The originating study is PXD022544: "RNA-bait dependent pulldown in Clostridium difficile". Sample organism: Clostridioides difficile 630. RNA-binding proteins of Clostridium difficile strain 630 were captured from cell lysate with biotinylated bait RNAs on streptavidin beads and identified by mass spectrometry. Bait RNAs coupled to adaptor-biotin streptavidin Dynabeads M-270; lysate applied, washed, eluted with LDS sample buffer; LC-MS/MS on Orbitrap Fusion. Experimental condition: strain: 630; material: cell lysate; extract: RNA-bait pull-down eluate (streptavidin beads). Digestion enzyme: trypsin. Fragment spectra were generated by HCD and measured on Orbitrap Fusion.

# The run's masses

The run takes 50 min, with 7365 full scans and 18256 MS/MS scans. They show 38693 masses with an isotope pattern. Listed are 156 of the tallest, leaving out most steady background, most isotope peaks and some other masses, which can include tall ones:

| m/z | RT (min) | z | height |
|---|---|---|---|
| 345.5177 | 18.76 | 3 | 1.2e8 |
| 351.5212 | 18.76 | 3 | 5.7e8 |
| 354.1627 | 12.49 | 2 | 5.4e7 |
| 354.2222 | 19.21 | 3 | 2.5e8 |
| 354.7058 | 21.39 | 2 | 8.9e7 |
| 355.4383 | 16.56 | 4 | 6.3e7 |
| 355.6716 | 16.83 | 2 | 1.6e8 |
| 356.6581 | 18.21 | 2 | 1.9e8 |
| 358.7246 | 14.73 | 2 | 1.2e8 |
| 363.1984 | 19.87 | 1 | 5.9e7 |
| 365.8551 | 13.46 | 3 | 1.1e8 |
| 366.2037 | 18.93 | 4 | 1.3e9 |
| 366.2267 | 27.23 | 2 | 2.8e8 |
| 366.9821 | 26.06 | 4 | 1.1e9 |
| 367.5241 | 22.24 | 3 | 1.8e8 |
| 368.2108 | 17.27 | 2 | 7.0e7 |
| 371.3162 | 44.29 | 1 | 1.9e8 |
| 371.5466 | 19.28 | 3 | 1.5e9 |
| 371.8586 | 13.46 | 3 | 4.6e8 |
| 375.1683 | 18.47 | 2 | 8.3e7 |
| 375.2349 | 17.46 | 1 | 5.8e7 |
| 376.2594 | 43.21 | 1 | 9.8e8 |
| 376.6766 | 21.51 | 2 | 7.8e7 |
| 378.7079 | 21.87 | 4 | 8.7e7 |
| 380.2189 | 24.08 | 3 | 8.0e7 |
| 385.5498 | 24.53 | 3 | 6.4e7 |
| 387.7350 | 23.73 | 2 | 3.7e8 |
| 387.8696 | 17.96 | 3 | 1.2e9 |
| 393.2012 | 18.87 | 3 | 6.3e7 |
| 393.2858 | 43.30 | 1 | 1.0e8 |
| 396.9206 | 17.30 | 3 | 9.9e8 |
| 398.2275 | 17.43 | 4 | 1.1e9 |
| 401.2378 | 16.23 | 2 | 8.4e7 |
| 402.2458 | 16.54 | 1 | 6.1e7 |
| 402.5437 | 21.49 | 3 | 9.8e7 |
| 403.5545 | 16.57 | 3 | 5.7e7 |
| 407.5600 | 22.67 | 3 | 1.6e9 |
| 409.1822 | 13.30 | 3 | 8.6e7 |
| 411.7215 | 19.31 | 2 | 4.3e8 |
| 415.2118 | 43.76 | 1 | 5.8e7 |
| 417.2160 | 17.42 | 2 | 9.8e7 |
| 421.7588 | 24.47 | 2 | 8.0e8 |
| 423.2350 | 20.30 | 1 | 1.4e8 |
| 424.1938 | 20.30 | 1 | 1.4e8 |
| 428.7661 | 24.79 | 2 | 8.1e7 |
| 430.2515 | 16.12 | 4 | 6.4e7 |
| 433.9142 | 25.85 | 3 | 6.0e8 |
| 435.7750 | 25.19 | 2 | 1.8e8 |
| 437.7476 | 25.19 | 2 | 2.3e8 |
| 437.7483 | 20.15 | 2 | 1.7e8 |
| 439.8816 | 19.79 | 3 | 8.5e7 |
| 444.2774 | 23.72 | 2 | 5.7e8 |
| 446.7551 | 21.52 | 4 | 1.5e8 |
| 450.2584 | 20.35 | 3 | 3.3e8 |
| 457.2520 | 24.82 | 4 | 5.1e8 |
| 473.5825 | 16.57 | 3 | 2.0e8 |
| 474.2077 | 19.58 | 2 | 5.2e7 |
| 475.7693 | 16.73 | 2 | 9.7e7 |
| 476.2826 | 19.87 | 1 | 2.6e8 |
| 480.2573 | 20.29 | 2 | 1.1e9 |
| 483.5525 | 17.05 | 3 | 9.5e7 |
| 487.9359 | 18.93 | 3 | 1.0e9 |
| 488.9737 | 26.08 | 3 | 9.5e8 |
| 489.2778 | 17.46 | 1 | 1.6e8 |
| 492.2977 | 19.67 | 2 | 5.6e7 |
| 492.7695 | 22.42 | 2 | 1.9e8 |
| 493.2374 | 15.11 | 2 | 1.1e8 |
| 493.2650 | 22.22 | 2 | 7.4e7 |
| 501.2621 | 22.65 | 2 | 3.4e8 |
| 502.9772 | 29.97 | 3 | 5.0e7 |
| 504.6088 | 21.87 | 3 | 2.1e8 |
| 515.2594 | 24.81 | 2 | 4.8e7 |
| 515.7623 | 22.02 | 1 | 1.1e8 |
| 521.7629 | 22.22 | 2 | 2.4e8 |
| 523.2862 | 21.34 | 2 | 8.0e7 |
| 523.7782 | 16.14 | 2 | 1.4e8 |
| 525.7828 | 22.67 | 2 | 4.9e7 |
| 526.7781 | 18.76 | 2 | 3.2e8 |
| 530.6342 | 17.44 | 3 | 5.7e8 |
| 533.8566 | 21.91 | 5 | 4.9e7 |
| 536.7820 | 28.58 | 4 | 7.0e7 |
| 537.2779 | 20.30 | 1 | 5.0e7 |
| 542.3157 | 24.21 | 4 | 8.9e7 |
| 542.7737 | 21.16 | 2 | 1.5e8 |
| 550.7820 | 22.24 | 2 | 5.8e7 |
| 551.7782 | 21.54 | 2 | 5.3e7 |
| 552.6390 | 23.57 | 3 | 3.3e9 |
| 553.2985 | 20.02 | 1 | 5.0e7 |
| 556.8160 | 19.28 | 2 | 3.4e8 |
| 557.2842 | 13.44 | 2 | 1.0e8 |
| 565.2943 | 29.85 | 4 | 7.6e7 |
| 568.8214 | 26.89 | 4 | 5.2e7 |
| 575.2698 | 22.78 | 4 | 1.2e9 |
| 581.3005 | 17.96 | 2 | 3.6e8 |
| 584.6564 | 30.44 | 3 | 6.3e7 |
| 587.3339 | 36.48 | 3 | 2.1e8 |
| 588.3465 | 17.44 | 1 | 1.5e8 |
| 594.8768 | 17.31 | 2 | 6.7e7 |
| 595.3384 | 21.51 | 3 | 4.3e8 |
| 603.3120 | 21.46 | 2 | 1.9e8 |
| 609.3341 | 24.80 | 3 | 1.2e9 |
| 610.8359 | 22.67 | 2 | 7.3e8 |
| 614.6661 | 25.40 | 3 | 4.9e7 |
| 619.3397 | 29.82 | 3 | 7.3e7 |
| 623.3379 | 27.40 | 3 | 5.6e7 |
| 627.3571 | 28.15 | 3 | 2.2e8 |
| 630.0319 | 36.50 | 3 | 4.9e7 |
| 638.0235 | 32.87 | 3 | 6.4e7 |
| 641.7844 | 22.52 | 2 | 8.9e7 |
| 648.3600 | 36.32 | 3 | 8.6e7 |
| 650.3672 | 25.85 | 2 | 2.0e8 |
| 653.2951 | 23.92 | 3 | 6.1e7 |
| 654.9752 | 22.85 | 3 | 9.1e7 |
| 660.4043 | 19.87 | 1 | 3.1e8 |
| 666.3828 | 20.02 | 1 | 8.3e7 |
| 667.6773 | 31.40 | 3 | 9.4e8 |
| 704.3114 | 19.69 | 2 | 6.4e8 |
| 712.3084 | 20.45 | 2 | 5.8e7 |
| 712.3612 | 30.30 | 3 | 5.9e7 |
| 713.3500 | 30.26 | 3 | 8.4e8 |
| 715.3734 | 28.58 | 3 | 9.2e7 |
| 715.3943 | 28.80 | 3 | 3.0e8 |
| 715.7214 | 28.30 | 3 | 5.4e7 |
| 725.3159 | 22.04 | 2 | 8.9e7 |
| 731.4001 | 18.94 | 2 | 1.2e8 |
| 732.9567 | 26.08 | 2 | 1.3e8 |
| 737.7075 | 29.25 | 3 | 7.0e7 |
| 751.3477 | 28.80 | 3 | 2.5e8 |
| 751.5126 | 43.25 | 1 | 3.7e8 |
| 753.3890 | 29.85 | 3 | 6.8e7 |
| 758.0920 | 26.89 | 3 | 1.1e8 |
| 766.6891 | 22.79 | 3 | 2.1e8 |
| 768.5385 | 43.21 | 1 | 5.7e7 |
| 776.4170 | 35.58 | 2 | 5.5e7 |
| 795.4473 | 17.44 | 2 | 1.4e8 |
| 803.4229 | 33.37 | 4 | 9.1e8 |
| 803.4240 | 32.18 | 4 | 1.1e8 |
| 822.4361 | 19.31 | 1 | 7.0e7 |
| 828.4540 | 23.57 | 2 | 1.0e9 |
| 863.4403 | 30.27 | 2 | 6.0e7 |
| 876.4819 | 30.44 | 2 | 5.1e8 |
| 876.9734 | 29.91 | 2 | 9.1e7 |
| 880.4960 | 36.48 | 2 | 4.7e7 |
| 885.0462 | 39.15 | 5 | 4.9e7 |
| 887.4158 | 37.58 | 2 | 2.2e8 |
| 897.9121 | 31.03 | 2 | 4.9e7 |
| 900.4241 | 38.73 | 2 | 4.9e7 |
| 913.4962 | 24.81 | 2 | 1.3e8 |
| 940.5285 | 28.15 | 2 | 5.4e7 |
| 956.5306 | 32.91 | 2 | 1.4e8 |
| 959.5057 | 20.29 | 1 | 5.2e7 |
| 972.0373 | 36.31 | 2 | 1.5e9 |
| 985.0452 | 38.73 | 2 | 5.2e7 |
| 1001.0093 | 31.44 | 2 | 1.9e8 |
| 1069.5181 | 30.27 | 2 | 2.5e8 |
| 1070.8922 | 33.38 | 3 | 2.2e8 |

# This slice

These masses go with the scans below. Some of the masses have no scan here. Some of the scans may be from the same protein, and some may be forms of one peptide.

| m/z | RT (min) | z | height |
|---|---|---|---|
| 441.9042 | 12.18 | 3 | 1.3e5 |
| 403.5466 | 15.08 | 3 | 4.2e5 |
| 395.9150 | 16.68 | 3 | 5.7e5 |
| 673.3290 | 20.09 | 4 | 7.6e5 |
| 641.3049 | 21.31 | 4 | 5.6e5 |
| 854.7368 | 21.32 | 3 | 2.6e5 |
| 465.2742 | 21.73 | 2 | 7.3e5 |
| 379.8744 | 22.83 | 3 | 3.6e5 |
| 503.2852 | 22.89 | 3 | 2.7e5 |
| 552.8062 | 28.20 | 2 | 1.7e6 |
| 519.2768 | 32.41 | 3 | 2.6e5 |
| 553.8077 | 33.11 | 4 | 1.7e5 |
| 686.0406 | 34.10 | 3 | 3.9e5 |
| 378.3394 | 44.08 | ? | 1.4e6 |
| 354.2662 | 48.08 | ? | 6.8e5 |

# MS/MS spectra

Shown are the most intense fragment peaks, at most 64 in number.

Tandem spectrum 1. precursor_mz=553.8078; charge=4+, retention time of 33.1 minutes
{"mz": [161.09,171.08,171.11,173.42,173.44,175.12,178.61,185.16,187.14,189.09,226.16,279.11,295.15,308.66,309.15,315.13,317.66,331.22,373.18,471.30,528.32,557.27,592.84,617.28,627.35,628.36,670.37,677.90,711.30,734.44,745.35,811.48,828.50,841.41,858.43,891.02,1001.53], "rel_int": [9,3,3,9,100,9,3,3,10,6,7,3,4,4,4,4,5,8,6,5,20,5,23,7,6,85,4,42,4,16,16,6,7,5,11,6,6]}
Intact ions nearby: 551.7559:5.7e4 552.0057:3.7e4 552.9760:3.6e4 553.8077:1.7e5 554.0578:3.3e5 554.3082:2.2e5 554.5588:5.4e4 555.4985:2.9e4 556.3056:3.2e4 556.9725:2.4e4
ID: STDKNAQLVAENIALAIERR (prob. 0.99)
From: Small ribosomal subunit protein uS3 (rpsC, Q18CG5)
Annotation:
m/z 161.09: a2
m/z 171.08: b2-H2O
m/z 171.11: int(VA)
m/z 175.12: y1
m/z 189.09: b2
m/z 309.15: b6^2
m/z 315.13: int(AEN)
m/z 331.22: y2
m/z 373.18: b7^2
m/z 471.30: y8^2
m/z 528.32: y9^2
m/z 592.84: y10^2
m/z 617.28: b6
m/z 627.35: y5-NH3
m/z 628.36: y11^2
m/z 677.90: y12^2
m/z 734.44: y13^2
m/z 745.35: b7
m/z 811.48: y7-NH3
m/z 828.50: y7
m/z 841.41: b8-NH3
m/z 858.43: b8
m/z 891.02: y16^2

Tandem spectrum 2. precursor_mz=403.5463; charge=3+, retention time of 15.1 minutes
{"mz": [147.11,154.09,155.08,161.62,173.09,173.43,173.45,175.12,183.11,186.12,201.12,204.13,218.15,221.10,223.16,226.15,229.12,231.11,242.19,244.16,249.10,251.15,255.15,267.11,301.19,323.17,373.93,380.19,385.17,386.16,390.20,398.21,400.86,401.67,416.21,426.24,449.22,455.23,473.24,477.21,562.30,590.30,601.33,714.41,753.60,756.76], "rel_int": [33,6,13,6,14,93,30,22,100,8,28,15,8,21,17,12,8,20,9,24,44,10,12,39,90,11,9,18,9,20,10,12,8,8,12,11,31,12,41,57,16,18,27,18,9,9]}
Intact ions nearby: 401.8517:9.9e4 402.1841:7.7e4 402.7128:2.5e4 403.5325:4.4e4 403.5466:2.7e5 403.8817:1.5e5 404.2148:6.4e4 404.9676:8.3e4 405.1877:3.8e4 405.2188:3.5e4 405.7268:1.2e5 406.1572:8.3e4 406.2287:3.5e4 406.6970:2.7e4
ID: EVEHIKGN[+0.9840]GPK (prob. 0.99)
From: Carbamoyl phosphate synthase small chain (carA, Q181J1)
Annotation:
m/z 147.11: y1
m/z 201.12: a2
m/z 226.15: y2-H2O
m/z 229.12: b2
m/z 244.16: y2
m/z 301.19: y3
m/z 380.19: int(EHI)
m/z 398.21: y4-H2O
m/z 416.21: y4
m/z 426.24: y8^2
m/z 473.24: y5
m/z 477.21: b4-H2O
m/z 590.30: b5-H2O
m/z 601.33: y6
m/z 714.41: y7

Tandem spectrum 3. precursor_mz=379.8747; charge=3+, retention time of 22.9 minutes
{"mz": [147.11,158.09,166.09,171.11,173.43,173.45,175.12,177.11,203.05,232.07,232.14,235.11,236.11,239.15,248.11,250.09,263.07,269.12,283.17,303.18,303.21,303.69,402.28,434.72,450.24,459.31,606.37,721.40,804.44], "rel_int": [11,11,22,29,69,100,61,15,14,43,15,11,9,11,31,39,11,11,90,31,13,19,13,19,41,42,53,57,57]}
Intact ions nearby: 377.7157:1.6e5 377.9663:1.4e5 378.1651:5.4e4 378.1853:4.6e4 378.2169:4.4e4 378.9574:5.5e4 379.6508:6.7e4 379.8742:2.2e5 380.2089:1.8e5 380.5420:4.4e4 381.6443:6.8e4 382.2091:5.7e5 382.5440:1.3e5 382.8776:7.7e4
ID: VAVM[+15.9949]DFGVKR (prob. 0.99)
From: Carbamoyl phosphate synthase small chain (carA, Q181J1)
Annotation:
m/z 158.09: y1-NH3
m/z 171.11: b2
m/z 175.12: y1
m/z 303.21: y2
m/z 303.69: y5^2
m/z 402.28: y3
m/z 434.72: y7^2
m/z 459.31: y4
m/z 606.37: y5
m/z 721.40: y6
m/z 804.44: y7-CH4SO

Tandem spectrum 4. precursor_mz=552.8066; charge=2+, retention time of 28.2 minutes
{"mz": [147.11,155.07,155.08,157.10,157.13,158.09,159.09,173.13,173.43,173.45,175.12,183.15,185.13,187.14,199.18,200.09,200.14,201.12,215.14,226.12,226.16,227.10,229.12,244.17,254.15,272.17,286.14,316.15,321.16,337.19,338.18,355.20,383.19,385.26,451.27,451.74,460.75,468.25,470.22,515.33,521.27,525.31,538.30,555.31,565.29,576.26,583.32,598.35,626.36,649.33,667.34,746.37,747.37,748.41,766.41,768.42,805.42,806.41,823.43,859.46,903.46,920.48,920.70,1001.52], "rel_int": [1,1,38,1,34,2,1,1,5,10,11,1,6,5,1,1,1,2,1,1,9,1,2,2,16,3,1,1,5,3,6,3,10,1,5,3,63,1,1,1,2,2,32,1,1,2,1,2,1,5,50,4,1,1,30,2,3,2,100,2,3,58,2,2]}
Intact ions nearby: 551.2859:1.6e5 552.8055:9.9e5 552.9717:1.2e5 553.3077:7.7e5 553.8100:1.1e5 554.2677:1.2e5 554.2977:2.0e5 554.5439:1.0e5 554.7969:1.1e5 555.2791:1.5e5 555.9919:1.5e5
ID: AIPGVESIYR (prob. 0.99)
From: GTP diphosphokinase (relA, Q183H8)
Annotation:
m/z 155.08: int(PG)
m/z 157.10: int(GV)
m/z 157.13: a2
m/z 158.09: y1-NH3
m/z 173.13: int(SI-CO)
m/z 175.12: y1
m/z 185.13: b2
m/z 201.12: int(SI)
m/z 229.12: int(VE)
m/z 254.15: int(PGV)
m/z 286.14: int(GVE)
m/z 321.16: y2-NH3
m/z 338.18: y2
m/z 383.19: int(PGVE)
m/z 451.27: y3
m/z 451.74: y8-H2O^2
m/z 460.75: y8^2
m/z 470.22: int(PGVES)
m/z 521.27: y4-NH3
m/z 538.30: y4
m/z 649.33: y5-H2O
m/z 667.34: y5
m/z 748.41: y6-H2O
m/z 766.41: y6
m/z 805.42: y7-H2O
m/z 806.41: y7-NH3
m/z 823.43: y7
m/z 903.46: y8-NH3
m/z 920.48: y8

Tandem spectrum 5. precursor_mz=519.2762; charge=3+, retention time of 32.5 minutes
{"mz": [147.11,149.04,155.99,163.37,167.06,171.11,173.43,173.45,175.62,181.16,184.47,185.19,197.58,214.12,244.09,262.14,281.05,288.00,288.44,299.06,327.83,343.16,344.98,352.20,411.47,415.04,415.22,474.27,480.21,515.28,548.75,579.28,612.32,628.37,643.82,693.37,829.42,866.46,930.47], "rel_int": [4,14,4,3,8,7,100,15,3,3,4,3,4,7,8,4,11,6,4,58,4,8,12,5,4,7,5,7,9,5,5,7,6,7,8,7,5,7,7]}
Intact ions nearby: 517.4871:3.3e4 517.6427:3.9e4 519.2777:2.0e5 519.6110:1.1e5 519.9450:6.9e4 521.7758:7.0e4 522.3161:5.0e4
ID: GIVNEITHIVAM[+15.9949]DK (prob. 0.99)
From: GTP diphosphokinase (relA, Q183H8)
Annotation:
m/z 147.11: y1
m/z 171.11: b2
m/z 262.14: y2
m/z 415.22: y7^2
m/z 480.21: y4
m/z 515.28: y5-CH4SO
m/z 579.28: y5
m/z 628.37: y6-CH4SO
m/z 643.82: y11^2
m/z 693.37: y12^2
m/z 829.42: y7
m/z 930.47: y8

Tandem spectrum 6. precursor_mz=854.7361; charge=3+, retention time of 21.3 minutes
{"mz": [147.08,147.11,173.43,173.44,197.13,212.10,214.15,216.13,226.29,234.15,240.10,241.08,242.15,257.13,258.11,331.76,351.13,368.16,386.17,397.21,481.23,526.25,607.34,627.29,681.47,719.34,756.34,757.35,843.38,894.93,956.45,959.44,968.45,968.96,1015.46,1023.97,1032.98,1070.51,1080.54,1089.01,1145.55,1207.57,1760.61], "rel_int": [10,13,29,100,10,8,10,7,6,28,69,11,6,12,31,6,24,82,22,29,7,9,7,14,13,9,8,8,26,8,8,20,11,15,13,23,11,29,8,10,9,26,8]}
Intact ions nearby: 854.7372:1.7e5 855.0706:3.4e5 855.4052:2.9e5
ID: EQQIQEEDLNKHNISETEYSK (prob. 0.99)
From: GTP diphosphokinase (relA, Q183H8)
Annotation:
m/z 147.11: y1
m/z 214.15: int(QI-CO)
m/z 216.13: y2-H2O
m/z 234.15: y2
m/z 240.10: b2-H2O
m/z 241.08: b2-NH3
m/z 242.15: int(QI)
m/z 257.13: int(QQ)
m/z 258.11: b2
m/z 368.16: b3-H2O
m/z 386.17: b3
m/z 397.21: y3
m/z 481.23: b4-H2O
m/z 526.25: y4
m/z 627.29: y5
m/z 756.34: b6
m/z 843.38: y7
m/z 894.93: b15-H2O^2
m/z 956.45: y8
m/z 959.44: b16-H2O^2
m/z 968.45: b16^2
m/z 968.96: b16^2 isotope
m/z 1023.97: y17-NH3^2
m/z 1070.51: y9
m/z 1089.01: y18^2
m/z 1207.57: y10

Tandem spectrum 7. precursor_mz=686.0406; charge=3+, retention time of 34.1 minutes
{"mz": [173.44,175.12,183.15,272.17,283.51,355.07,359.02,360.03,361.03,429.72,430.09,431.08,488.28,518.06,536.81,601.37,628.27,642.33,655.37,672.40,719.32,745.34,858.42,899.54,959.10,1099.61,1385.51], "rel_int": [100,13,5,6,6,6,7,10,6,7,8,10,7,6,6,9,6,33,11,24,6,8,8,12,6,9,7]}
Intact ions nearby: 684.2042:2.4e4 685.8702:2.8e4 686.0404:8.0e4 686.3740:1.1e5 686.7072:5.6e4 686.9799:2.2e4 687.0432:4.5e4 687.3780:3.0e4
Compared with scan 1, the neutral mass is about 156.10 Da lighter. Recurring here: scan 1's b7, b8 and y1. Moved by the same mass: that scan's y7 to 672.40 (y6 here).
ID: STDKNAQLVAENIALAIER (prob. 0.90)
From: Small ribosomal subunit protein uS3 (rpsC, Q18CG5)
Annotation:
m/z 175.12: y1
m/z 429.72: b8^2
m/z 488.28: y4
m/z 601.37: y5
m/z 655.37: y6-NH3
m/z 672.40: y6
m/z 745.34: b7
m/z 858.42: b8
m/z 899.54: y8
m/z 1099.61: y10

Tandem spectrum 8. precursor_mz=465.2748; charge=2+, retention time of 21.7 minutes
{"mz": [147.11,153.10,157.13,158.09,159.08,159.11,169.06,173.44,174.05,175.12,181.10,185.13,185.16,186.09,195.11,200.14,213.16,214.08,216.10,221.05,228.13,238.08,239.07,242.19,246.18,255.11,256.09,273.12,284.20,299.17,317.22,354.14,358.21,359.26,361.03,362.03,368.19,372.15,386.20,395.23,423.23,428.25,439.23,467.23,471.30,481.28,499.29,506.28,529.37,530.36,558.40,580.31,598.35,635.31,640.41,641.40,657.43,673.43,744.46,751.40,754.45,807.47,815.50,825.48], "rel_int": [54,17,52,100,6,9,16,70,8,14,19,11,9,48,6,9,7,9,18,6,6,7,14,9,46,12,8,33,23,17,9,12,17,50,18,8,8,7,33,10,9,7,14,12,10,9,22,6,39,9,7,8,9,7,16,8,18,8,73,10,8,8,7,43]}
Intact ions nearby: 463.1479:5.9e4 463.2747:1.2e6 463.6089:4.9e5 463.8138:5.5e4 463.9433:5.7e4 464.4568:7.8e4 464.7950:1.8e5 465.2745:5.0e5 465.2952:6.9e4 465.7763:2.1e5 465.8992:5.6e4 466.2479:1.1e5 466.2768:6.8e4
ID: NASQGIIVK (prob. 0.99)
From: GTP diphosphokinase (relA, Q183H8)
Annotation:
m/z 147.11: y1
m/z 158.09: a2
m/z 159.08: int(AS)
m/z 169.06: b2-NH3
m/z 185.16: int(IV-CO)
m/z 186.09: b2
m/z 213.16: int(IV)
m/z 216.10: int(SQ)
m/z 246.18: y2
m/z 255.11: b3-H2O
m/z 256.09: b3-NH3
m/z 273.12: b3
m/z 284.20: int(GII)
m/z 299.17: int(QGI)
m/z 359.26: y3
m/z 386.20: int(SQGI)
m/z 529.37: y5
m/z 657.43: y6
m/z 744.46: y7
m/z 815.50: y8

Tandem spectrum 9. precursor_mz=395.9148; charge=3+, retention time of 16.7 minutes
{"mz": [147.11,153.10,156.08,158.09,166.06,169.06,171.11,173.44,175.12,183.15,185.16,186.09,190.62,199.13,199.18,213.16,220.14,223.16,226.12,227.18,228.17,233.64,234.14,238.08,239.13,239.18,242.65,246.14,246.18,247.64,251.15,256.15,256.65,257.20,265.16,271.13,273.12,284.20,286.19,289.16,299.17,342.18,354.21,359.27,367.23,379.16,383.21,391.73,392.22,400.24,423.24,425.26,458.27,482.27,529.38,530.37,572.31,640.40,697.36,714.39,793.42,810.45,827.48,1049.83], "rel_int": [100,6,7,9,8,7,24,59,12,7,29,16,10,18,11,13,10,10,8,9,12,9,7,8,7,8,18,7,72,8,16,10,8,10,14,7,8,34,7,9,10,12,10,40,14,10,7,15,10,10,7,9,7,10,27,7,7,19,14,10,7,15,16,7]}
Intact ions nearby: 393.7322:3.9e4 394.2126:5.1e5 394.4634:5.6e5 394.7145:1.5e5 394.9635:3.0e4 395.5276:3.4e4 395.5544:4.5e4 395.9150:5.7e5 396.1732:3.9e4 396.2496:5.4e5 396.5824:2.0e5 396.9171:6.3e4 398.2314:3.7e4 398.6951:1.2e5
Relative to scan 8, this peptide measures about 256.19 Da heavier. Shared peaks include scan 8's y1, y2, y3 and y5.
ID: KKNASQGIIVK (prob. 0.95)
From: GTP diphosphokinase (relA, Q183H8)
Annotation:
m/z 147.11: y1
m/z 228.17: y2-H2O
m/z 246.18: y2
m/z 256.15: b5-H2O^2
m/z 256.65: b5-NH3^2
m/z 257.20: b2
m/z 265.16: b5^2
m/z 273.12: int(NAS)
m/z 284.20: int(GII)
m/z 299.17: int(QGI)
m/z 354.21: b3-NH3
m/z 359.27: y3
m/z 425.26: b4-NH3
m/z 529.38: y5
m/z 640.40: y6-NH3
m/z 697.36: b7-NH3
m/z 714.39: b7
m/z 810.45: b8-NH3
m/z 827.48: b8

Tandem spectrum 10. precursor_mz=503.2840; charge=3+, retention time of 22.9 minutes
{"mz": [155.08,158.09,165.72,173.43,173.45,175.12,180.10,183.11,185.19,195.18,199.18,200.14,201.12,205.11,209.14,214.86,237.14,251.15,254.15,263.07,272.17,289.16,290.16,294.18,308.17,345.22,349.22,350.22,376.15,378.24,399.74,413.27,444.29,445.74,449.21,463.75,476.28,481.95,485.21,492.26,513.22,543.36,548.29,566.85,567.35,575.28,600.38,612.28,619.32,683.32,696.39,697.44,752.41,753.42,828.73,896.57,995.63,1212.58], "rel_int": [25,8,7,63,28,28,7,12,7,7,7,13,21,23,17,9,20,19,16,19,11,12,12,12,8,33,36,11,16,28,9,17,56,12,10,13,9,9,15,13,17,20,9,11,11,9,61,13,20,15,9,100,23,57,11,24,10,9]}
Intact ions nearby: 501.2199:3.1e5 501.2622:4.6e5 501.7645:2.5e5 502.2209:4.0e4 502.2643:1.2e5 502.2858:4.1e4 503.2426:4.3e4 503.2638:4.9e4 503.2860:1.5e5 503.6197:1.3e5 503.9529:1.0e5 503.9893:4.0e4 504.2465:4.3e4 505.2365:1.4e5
ID: M[+15.9949]DLHVAKPGVVIGR (prob. 0.99)
From: Small ribosomal subunit protein uS3 (rpsC, Q18CG5)
Annotation:
m/z 155.08: int(PG)
m/z 158.09: y1-NH3
m/z 175.12: y1
m/z 200.14: int(AK)
m/z 209.14: int(HV-CO)
m/z 237.14: int(HV)
m/z 251.15: int(LH)
m/z 254.15: int(PGV)
m/z 263.07: b2
m/z 308.17: int(HVA)
m/z 345.22: y3
m/z 349.22: y7^2
m/z 350.22: int(LHV)
m/z 376.15: b3
m/z 378.24: y11^3
m/z 413.27: y8^2
m/z 444.29: y4
m/z 449.21: b4-CH4SO
m/z 481.95: prec-CH4SO^3
m/z 513.22: b4
m/z 543.36: y5
m/z 566.85: y11^2
m/z 567.35: y11^2 isotope
m/z 600.38: y6
m/z 612.28: b5
m/z 619.32: b6-CH4SO
m/z 683.32: b6
m/z 697.44: y7
m/z 896.57: y9
m/z 995.63: y10

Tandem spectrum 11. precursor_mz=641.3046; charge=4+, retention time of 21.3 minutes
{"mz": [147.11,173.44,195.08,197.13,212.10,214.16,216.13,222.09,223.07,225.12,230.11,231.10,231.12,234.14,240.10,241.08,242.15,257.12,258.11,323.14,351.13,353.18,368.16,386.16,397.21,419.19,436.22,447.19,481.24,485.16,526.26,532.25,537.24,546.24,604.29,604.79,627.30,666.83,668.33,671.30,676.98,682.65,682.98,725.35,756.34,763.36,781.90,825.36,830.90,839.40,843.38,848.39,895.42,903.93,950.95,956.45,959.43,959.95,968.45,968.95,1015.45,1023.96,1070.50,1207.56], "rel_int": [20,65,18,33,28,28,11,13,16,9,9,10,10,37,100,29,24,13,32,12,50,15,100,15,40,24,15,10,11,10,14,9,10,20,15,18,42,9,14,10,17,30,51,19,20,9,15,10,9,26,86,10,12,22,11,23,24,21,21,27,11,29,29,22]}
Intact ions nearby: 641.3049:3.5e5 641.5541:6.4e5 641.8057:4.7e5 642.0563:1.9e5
The same neutral mass as scan 6, at another charge and at about the same time. The peaks in common include that scan's y1, y2, y3, y4, y7, y8, y9 and y10.
ID: EQQIQEEDLNKHNISETEYSK (prob. 0.99)
From: GTP diphosphokinase (relA, Q183H8)
Annotation:
m/z 147.11: y1
m/z 214.16: int(QI-CO)
m/z 216.13: y2-H2O
m/z 230.11: a2
m/z 231.10: int(ET)
m/z 234.14: y2
m/z 240.10: b2-H2O
m/z 241.08: b2-NH3
m/z 242.15: int(QI)
m/z 257.12: int(QQ)
m/z 258.11: b2
m/z 368.16: b3-H2O
m/z 386.16: b3
m/z 397.21: y3
m/z 481.24: b4-H2O
m/z 526.26: y4
m/z 604.29: y10^2
m/z 604.79: y10^2 isotope
m/z 627.30: b5
m/z 668.33: y11^2
m/z 725.35: y12^2
m/z 756.34: b6
m/z 781.90: y13^2
m/z 825.36: y7-H2O
m/z 830.90: y14-NH3^2
m/z 839.40: y14^2
m/z 843.38: y7
m/z 895.42: b15-NH3^2
m/z 903.93: b15^2
m/z 956.45: y8
m/z 959.43: y16-H2O^2
m/z 959.95: b16-NH3^2
m/z 968.45: b16^2
m/z 968.95: b16^2 isotope
m/z 1023.96: y17-NH3^2
m/z 1070.50: y9
m/z 1207.56: y10

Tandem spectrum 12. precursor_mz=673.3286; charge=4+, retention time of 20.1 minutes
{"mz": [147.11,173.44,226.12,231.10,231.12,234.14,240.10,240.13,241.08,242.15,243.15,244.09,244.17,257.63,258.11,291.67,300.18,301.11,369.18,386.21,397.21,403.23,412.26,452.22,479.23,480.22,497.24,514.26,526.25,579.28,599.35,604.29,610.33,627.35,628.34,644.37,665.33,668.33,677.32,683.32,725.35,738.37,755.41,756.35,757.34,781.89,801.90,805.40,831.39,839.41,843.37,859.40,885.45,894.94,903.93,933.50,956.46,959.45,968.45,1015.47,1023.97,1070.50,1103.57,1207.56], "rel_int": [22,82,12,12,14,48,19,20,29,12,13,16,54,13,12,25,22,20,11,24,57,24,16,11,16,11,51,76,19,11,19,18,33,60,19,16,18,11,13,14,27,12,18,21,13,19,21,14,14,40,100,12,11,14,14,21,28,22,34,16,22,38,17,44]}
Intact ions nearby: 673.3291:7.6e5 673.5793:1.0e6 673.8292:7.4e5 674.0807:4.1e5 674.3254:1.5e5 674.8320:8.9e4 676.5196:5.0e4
Compared with scan 11, this peptide measures about 128.10 Da heavier. Recurring here: that scan's y8, y9, y10, y10^2, y11^2, y12^2, y13^2 and y14^2. Shifted by that mass: scan 11's b2 to 386.21 (b3 here), b3 to 514.26 (b4 here), b5 to 755.41 (b6 here).
ID: KEQQIQEEDLNKHNISETEYSK (prob. 0.99)
From: GTP diphosphokinase (relA, Q183H8)
Annotation:
m/z 147.11: y1
m/z 231.10: int(ET)
m/z 234.14: y2
m/z 240.10: int(EQ-H2O)
m/z 240.13: b2-H2O
m/z 242.15: int(QI)
m/z 243.15: int(NK)
m/z 257.63: b4^2
m/z 258.11: int(EQ)
m/z 369.18: b3-NH3
m/z 386.21: b3
m/z 397.21: y3
m/z 497.24: b4-NH3
m/z 514.26: b4
m/z 526.25: y4
m/z 599.35: a5
m/z 604.29: y10^2
m/z 610.33: b5-NH3
m/z 627.35: b5
m/z 668.33: y11^2
m/z 725.35: y12^2
m/z 738.37: b6-NH3
m/z 755.41: b6
m/z 756.35: y6
m/z 781.89: y13^2
m/z 801.90: b13-H2O^2
m/z 839.41: y14^2
m/z 843.37: y7
m/z 859.40: b14-NH3^2
m/z 894.94: y15-H2O^2
m/z 903.93: y15^2
m/z 956.46: y8
m/z 959.45: y16-H2O^2
m/z 968.45: y16^2
m/z 1070.50: y9
m/z 1207.56: y10

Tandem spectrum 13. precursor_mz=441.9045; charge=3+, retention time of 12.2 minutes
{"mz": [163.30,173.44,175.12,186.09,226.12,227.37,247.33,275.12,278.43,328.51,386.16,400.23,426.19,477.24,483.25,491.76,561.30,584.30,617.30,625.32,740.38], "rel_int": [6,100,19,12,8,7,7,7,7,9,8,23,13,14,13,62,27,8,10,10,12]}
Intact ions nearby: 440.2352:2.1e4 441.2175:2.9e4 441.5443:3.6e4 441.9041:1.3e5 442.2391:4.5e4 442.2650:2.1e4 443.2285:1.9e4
ID: GQRPQGGSRPQR (prob. 0.90)
From: Small ribosomal subunit protein uS3 (rpsC, Q18CG5)
Annotation:
m/z 175.12: y1
m/z 186.09: b2
m/z 226.12: int(PQ)
m/z 400.23: y3
m/z 483.25: y9-NH3^2
m/z 491.76: y9^2
m/z 561.30: y10-NH3^2
m/z 625.32: y11-NH3^2
m/z 740.38: y7-NH3

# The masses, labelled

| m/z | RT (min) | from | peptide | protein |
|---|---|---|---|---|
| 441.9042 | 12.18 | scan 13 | GQRPQGGSRPQR | rpsC |
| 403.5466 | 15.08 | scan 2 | EVEHIKGN[+0.9840]GPK | carA |
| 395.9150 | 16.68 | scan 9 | KKNASQGIIVK | relA |
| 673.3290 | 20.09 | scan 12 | KEQQIQEEDLNKHNISETEYSK | relA |
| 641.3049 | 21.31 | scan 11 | EQQIQEEDLNKHNISETEYSK | relA |
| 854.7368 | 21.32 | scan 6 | EQQIQEEDLNKHNISETEYSK | relA |
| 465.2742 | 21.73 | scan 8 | NASQGIIVK | relA |
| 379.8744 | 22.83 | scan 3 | VAVM[+15.9949]DFGVKR | carA |
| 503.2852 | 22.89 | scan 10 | M[+15.9949]DLHVAKPGVVIGR | rpsC |
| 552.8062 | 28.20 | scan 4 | AIPGVESIYR | relA |
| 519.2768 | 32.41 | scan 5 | GIVNEITHIVAM[+15.9949]DK | relA |
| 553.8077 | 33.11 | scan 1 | STDKNAQLVAENIALAIERR | rpsC |
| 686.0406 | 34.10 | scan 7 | STDKNAQLVAENIALAIER | rpsC |
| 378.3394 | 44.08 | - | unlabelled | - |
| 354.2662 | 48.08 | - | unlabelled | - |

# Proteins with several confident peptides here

- Scans 1, 7, 10 and 13: 4 peptides of Small ribosomal subunit protein uS3 (rpsC, Q18CG5). These scans cover residues 67-80, 109-128 and 254-265 of its 271 residues.
- Scans 2 and 3: 2 peptides of Carbamoyl phosphate synthase small chain (carA, Q181J1). These scans cover residues 160-180 of its 349 residues.
- Scans 4, 5, 6, 8, 9, 11 and 12: 6 peptides of GTP diphosphokinase (relA, Q183H8). These scans cover residues 559-580, 583-593, 671-684 and 723-732 of its 735 residues.